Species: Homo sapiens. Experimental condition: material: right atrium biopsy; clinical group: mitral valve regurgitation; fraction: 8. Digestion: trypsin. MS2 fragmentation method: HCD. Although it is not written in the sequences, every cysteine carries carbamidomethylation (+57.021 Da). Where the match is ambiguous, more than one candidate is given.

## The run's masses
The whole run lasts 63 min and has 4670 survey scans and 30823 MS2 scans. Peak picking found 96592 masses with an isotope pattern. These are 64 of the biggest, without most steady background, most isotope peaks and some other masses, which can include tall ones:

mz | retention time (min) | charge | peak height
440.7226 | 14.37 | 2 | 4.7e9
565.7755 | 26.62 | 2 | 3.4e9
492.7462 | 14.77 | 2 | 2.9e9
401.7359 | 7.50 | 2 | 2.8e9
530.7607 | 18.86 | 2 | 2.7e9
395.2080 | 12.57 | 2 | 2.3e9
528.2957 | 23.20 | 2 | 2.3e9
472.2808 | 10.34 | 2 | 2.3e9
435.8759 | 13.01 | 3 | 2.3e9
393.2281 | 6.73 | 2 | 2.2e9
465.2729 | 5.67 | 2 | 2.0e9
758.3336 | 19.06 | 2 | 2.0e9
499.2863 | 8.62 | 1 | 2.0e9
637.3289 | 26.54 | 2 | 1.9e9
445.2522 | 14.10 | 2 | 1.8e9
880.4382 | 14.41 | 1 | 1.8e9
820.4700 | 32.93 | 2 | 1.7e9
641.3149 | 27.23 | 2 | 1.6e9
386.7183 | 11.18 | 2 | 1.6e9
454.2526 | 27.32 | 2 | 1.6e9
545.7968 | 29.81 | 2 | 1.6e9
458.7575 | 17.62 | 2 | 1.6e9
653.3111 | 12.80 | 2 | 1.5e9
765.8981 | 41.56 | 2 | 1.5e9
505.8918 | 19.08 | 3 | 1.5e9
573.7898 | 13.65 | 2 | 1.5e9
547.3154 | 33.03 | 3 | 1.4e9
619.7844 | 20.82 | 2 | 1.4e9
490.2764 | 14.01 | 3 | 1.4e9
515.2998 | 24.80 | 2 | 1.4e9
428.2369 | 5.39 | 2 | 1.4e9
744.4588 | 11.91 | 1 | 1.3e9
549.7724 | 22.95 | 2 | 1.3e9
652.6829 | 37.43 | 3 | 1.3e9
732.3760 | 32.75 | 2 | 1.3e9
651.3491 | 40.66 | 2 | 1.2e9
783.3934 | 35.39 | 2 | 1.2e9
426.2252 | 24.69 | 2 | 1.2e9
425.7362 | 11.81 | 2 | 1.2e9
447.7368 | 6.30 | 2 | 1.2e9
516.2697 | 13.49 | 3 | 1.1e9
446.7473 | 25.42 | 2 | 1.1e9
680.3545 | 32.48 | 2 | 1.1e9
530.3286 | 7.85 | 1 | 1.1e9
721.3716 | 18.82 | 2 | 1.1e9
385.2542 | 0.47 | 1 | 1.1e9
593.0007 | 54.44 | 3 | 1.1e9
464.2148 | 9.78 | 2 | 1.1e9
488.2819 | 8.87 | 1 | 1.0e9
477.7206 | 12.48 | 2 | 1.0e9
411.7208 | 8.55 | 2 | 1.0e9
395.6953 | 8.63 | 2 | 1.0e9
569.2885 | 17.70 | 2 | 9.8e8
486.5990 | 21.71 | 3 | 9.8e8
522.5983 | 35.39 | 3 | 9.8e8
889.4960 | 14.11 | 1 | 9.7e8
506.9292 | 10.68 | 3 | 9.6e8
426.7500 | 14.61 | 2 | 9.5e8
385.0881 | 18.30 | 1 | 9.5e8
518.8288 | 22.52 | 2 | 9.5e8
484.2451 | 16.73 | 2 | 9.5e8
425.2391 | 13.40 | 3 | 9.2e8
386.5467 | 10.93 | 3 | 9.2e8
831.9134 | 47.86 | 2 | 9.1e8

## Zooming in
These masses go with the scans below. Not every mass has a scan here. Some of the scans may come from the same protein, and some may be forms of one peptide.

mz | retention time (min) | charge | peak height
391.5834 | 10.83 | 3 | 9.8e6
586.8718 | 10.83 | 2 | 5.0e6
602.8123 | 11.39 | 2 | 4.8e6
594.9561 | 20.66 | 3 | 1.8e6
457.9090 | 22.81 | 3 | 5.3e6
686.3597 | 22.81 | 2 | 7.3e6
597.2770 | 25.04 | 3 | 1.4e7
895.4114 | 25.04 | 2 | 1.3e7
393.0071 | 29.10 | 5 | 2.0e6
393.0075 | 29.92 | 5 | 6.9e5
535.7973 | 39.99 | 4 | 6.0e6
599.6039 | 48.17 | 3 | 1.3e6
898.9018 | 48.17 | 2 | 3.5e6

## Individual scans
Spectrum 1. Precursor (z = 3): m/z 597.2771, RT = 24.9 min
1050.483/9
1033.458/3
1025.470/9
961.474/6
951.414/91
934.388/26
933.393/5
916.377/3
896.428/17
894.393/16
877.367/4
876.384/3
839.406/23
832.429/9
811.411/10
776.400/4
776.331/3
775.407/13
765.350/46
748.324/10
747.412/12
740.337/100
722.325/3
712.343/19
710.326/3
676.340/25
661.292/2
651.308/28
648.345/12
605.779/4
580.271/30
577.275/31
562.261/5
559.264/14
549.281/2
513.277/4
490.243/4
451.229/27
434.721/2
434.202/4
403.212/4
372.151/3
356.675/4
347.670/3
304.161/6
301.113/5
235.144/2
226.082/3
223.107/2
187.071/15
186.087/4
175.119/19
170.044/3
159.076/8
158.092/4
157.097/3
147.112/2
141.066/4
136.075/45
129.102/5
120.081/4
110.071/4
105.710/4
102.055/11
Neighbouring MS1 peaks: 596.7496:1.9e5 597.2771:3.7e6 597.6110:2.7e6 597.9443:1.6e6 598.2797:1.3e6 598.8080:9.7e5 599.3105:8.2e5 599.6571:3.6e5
Best candidate: RM(+15.99)VSSYVGENAEFER
Chance of being right: 99%
Source protein: Succinyl-CoA:3-ketoacid coenzyme A transferase 1, mitochondrial (OXCT1, P55809)
Annotation: {"102.055": "immonium E", "120.081": "immonium F", "129.102": "int(VG-CO)", "136.075": "immonium Y", "157.097": "int(VG)", "158.092": "y1-NH3", "159.076": "int(GE-CO)", "175.119": "y1", "186.087": "int(NA)", "187.071": "int(GE)", "301.113": "int(GEN)", "304.161": "y2", "372.151": "int(GENA)", "403.212": "b3", "434.202": "y3-NH3", "451.229": "y3", "490.243": "b4", "513.277": "b5-CH4SO", "549.281": "a5", "559.264": "b5-H2O", "562.261": "y4-H2O", "577.275": "b5", "580.271": "y4", "605.779": "b11^2", "651.308": "y5", "661.292": "b12-H2O^2", "676.340": "b6-CH4SO", "712.343": "a6", "722.325": "b6-H2O", "740.337": "b6", "748.324": "y6-NH3", "765.350": "y6", "775.407": "b7-CH4SO", "811.411": "a7", "832.429": "b8-CH4SO", "839.406": "b7", "876.384": "y7-H2O", "877.367": "y7-NH3", "894.393": "y7", "896.428": "b8", "934.388": "y8-NH3", "951.414": "y8", "961.474": "b9-CH4SO", "1025.470": "b9", "1033.458": "y9-NH3", "1050.483": "y9"}

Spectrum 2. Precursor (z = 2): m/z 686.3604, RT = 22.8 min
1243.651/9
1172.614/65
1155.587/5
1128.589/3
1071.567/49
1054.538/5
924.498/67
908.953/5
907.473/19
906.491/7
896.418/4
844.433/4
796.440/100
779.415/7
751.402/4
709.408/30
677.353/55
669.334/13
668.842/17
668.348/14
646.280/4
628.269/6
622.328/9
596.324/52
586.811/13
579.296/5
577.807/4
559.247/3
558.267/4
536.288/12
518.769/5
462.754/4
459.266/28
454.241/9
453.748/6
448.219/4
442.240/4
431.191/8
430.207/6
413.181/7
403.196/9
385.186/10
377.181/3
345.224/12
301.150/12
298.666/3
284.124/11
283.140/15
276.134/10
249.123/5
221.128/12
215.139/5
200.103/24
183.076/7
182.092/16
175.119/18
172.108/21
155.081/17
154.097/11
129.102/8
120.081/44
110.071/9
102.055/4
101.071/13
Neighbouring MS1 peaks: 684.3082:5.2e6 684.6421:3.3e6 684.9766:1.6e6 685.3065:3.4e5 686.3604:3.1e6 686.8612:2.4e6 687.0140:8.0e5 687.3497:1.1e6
Best candidate: QATFQSLHNGLR
Chance of being right: 99%
Source protein: Death domain-containing protein CRADD (CRADD, P78560)
Annotation: {"101.071": "a1", "110.071": "immonium H", "120.081": "immonium F", "172.108": "a2", "175.119": "y1", "182.092": "b2-H2O", "183.076": "b2-NH3", "200.103": "b2", "221.128": "int(TF-CO)", "249.123": "int(TF)", "276.134": "int(FQ)", "283.140": "b3-H2O", "284.124": "b3-NH3", "301.150": "b3", "345.224": "y3", "377.181": "int(TFQ)", "430.207": "b4-H2O", "431.191": "b4-NH3", "442.240": "y4-NH3", "448.219": "b4", "453.748": "y8-H2O^2", "454.241": "y8-NH3^2", "459.266": "y4", "462.754": "y8^2", "536.288": "y9^2", "558.267": "b5-H2O", "559.247": "b5-NH3", "577.807": "y10-H2O^2", "579.296": "y5-NH3", "586.811": "y10^2", "596.324": "y5", "622.328": "y11^2", "646.280": "b6-NH3", "677.353": "precursor-H2O^2", "709.408": "y6", "779.415": "y7-NH3", "796.440": "y7", "896.418": "b8-NH3", "906.491": "y8-H2O", "907.473": "y8-NH3", "924.498": "y8", "1054.538": "y9-NH3", "1071.567": "y9", "1155.587": "y10-NH3", "1172.614": "y10", "1243.651": "y11"}

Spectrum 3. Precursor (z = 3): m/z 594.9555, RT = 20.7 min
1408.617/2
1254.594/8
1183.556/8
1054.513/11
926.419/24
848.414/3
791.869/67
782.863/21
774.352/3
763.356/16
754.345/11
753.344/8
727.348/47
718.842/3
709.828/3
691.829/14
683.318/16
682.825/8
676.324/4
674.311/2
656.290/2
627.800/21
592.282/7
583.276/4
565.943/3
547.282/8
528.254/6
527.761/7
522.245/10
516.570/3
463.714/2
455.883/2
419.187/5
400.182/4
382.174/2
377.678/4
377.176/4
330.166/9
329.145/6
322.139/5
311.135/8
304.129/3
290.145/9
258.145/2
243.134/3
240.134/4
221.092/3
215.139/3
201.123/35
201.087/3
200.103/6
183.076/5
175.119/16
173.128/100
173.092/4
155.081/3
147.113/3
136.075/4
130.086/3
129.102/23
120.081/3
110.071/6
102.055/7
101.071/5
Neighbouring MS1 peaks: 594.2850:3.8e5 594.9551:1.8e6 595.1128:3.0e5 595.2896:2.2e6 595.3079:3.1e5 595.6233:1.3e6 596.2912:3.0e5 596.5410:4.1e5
Best candidate: SLEAQAEKYSQ(+0.98)KEDR
Chance of being right: 99%
Source protein: Tropomyosin alpha-1 chain (TPM1, P09493)
Annotation: {"101.071": "immonium Q", "102.055": "immonium E", "136.075": "immonium Y", "173.092": "int(EA-CO)", "173.128": "a2", "175.119": "y1", "183.076": "int(EA-H2O)", "200.103": "int(AQ)", "201.087": "int(EA)", "201.123": "b2", "215.139": "int(LE-CO)", "240.134": "int(EK-H2O)", "243.134": "int(LE)", "258.145": "int(EK)", "290.145": "y2", "311.135": "int(EAQ-H2O)", "329.145": "int(EAQ)", "330.166": "b3", "400.182": "int(EAQA)", "419.187": "y3", "463.714": "y7^2", "527.761": "y8^2", "547.282": "y4", "565.943": "y14^3", "583.276": "b6-NH3", "592.282": "y9^2", "627.800": "y10^2", "676.324": "y5", "683.318": "y11-NH3^2", "691.829": "y11^2", "727.348": "y12^2", "763.356": "y6", "782.863": "y13-H2O^2", "791.869": "y13^2", "848.414": "y14^2", "926.419": "y7", "1054.513": "y8", "1183.556": "y9", "1254.594": "y10"}

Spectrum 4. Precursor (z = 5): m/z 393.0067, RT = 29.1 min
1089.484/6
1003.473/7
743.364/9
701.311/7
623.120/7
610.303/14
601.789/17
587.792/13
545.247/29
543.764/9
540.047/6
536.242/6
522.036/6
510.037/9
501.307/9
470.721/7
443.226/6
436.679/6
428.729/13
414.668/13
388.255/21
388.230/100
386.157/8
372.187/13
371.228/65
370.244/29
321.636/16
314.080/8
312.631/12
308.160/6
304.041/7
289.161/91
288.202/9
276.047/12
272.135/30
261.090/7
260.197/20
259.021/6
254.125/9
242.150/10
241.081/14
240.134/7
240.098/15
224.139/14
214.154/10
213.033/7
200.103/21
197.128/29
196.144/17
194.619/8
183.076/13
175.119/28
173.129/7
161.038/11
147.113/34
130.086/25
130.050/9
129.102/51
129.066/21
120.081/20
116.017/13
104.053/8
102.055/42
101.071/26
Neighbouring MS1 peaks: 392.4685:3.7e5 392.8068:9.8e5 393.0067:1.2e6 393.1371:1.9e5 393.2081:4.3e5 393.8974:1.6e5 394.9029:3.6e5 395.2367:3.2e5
Best candidate: AQKDEEKMEIQEIQLK with an M+1 precursor
Chance of being right: 99%
Source protein: Tropomyosin alpha-1 chain (TPM1, P09493)
Annotation: {"101.071": "immonium Q", "102.055": "immonium E", "104.053": "immonium M", "129.102": "y1-H2O", "130.086": "y1-NH3", "147.113": "y1", "183.076": "b2-NH3", "200.103": "b2", "260.197": "y2", "370.244": "y3-H2O", "371.228": "y3-NH3", "372.187": "int(QKD)", "388.255": "y3", "443.226": "b4", "536.242": "b9-H2O^2", "545.247": "b9^2", "601.789": "b10^2", "701.311": "b6", "1089.484": "b9"}

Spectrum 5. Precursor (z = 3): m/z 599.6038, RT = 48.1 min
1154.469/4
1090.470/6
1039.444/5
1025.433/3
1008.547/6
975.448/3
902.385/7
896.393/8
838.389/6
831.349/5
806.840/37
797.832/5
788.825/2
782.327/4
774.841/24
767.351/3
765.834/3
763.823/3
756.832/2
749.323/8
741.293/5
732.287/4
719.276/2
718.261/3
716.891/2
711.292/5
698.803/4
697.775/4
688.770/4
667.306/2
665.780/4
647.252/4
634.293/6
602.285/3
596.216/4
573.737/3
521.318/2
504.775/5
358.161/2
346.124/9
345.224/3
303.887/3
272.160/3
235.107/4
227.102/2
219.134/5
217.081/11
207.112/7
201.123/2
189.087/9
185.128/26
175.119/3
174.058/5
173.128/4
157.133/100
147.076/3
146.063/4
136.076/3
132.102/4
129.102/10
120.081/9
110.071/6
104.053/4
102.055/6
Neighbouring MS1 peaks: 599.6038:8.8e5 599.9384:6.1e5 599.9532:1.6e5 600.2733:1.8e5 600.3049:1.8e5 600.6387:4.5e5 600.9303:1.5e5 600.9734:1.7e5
Best candidate: AISEELDHALNDM(+15.99)TSI plus a sodium ion in place of a proton (+21.982 Da), site not determined
Chance of being right: 90%
Source protein: Tropomyosin alpha-1 chain (TPM1, P09493) (or a close relative)
Annotation: {"102.055": "immonium E", "104.053": "immonium M", "110.071": "immonium H", "132.102": "y1", "157.133": "a2", "185.128": "b2", "189.087": "int(TS)", "201.123": "y2-H2O", "217.081": "int(SE)", "219.134": "y2", "272.160": "b3", "346.124": "int(SEE)", "358.161": "int(ELD)", "698.803": "y12^2", "718.261": "y6", "767.351": "y7-CH4SO", "774.841": "y14-CH4SO^2", "797.832": "y14-H2O^2", "806.840": "y14^2", "831.349": "y7", "838.389": "y8-CH4SO", "902.385": "y8", "975.448": "y9-CH4SO", "1039.444": "y9", "1090.470": "y10-CH4SO", "1154.469": "y10"}

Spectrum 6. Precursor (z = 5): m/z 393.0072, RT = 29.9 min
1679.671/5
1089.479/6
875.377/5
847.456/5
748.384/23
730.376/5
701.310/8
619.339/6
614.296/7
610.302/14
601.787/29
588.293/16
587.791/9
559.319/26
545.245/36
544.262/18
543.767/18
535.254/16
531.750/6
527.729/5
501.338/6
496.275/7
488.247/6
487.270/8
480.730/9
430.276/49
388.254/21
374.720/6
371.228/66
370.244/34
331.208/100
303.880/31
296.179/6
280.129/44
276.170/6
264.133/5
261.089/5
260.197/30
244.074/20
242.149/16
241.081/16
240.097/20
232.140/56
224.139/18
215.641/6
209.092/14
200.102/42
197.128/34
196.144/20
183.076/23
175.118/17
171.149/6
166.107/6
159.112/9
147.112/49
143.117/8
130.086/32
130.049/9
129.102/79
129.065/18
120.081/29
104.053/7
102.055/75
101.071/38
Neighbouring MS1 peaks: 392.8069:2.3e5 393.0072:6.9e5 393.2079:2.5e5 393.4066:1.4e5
Best candidate: AQKDEEKMEIQEIQLK with an M+1 precursor
Chance of being right: 99%
Source protein: Tropomyosin alpha-1 chain (TPM1, P09493)
Annotation: {"101.071": "immonium Q", "102.055": "immonium E", "104.053": "immonium M", "129.102": "y1-H2O", "130.086": "y1-NH3", "147.112": "y1", "183.076": "b2-NH3", "200.102": "b2", "260.197": "y2", "370.244": "y3-H2O", "371.228": "y3-NH3", "388.254": "y3", "480.730": "b8^2", "501.338": "y4", "545.245": "b9^2", "601.787": "b10^2", "701.310": "b6", "1089.479": "b9"}

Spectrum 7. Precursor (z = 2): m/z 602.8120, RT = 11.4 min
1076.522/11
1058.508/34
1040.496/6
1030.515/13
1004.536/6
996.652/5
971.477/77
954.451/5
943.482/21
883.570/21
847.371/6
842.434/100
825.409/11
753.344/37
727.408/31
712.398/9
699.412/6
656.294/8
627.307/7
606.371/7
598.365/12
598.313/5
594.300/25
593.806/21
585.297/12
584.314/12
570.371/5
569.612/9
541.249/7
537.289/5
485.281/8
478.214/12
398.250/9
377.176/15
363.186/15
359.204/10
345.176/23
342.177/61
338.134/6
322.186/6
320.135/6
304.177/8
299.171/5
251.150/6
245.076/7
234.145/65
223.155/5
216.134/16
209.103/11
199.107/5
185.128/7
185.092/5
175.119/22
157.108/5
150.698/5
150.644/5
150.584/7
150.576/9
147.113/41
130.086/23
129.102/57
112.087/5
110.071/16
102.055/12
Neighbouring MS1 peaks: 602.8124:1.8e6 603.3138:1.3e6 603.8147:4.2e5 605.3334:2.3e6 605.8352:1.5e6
Best candidate: RIQSLEDESK
Chance of being right: 99%
Source protein: Melanoma inhibitory activity protein 2 (MIA2, Q96PC5) (or a close relative)
Annotation: {"102.055": "immonium E", "112.087": "immonium R-NH3", "129.102": "y1-H2O", "130.086": "y1-NH3", "147.113": "y1", "216.134": "y2-H2O", "234.145": "y2", "245.076": "int(ED)", "345.176": "y3-H2O", "363.186": "y3", "398.250": "b3", "478.214": "y4", "485.281": "b4", "570.371": "a5", "593.806": "precursor-H2O^2", "594.300": "precursor-NH3^2", "598.365": "b5", "699.412": "a6", "727.408": "b6", "825.409": "b7-NH3", "842.434": "b7", "943.482": "a8", "954.451": "b8-NH3", "971.477": "b8", "1030.515": "a9", "1040.496": "b9-H2O", "1058.508": "b9"}

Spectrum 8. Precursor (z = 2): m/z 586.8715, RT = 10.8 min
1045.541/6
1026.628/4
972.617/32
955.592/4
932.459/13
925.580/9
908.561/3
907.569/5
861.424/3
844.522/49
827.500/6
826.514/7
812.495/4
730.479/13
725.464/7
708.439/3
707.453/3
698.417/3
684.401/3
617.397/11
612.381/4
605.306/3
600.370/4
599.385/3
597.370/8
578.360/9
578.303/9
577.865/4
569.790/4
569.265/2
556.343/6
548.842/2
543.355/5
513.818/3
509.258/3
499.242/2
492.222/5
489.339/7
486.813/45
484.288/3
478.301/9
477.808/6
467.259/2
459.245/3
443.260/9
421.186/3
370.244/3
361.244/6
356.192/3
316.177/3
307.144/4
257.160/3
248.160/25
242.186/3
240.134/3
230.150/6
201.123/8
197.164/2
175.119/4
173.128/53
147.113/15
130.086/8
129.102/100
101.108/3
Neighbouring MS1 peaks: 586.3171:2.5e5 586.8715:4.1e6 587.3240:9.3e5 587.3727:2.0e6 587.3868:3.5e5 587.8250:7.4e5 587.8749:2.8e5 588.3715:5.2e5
Best candidate: SIKNIQKITK
Chance of being right: 99%
Source protein: ATP synthase F(1) complex subunit gamma, mitochondrial (ATP5F1C, P36542)
Annotation: {"101.108": "immonium K", "129.102": "y1-H2O", "130.086": "y1-NH3", "147.113": "y1", "173.128": "a2", "201.123": "b2", "230.150": "y2-H2O", "242.186": "int(IK)", "248.160": "y2", "257.160": "int(QK)", "356.192": "int(NIQ)", "361.244": "y3", "370.244": "int(IQK)", "443.260": "b4", "477.808": "y8-H2O^2", "478.301": "y8-NH3^2", "484.288": "int(KNIQ)", "486.813": "y8^2", "489.339": "y4", "513.818": "b9^2", "543.355": "y9^2", "556.343": "b5", "577.865": "precursor-H2O^2", "578.360": "precursor-NH3^2", "599.385": "y5-H2O", "600.370": "y5-NH3", "617.397": "y5", "684.401": "b6", "730.479": "y6", "812.495": "b7", "826.514": "y7-H2O", "827.500": "y7-NH3", "844.522": "y7", "907.569": "b8-H2O", "908.561": "b8-NH3", "925.580": "b8", "955.592": "y8-NH3", "972.617": "y8", "1026.628": "b9"}

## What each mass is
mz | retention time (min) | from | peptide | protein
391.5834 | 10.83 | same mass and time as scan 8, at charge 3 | SIKNIQKITK | ATP5F1C
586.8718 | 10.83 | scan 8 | SIKNIQKITK | ATP5F1C
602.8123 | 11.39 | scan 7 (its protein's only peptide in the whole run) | RIQSLEDESK | MIA2 (or a close relative) (rests on one peptide)
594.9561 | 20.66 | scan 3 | SLEAQAEKYSQ(+0.98)KEDR | TPM1
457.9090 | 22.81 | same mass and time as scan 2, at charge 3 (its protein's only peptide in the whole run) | QATFQSLHNGLR | CRADD (rests on one peptide)
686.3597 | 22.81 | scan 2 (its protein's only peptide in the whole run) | QATFQSLHNGLR | CRADD (rests on one peptide)
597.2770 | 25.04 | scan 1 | RM(+15.99)VSSYVGENAEFER | OXCT1
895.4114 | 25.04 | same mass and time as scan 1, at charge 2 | RM(+15.99)VSSYVGENAEFER | OXCT1
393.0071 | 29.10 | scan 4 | AQKDEEKMEIQEIQLK with an M+1 precursor | TPM1
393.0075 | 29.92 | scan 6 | AQKDEEKMEIQEIQLK with an M+1 precursor | TPM1
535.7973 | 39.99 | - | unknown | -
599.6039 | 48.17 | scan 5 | AISEELDHALNDM(+15.99)TSI, carrying a sodium ion in place of a proton (+21.982 Da) at an undetermined site | TPM1 (or a close relative)
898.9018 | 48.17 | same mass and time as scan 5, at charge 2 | AISEELDHALNDM(+15.99)TSI with a sodium ion in place of a proton (+21.982 Da); the site is not settled | TPM1 (or a close relative)

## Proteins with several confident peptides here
- Scans 3, 4, 5 and 6: 3 peptides of Tropomyosin alpha-1 chain (TPM1, P09493). These scans cover residues 134-149, 206-220 and 269-284 of its 284 residues. 1 of the peptides could also come from a close relative.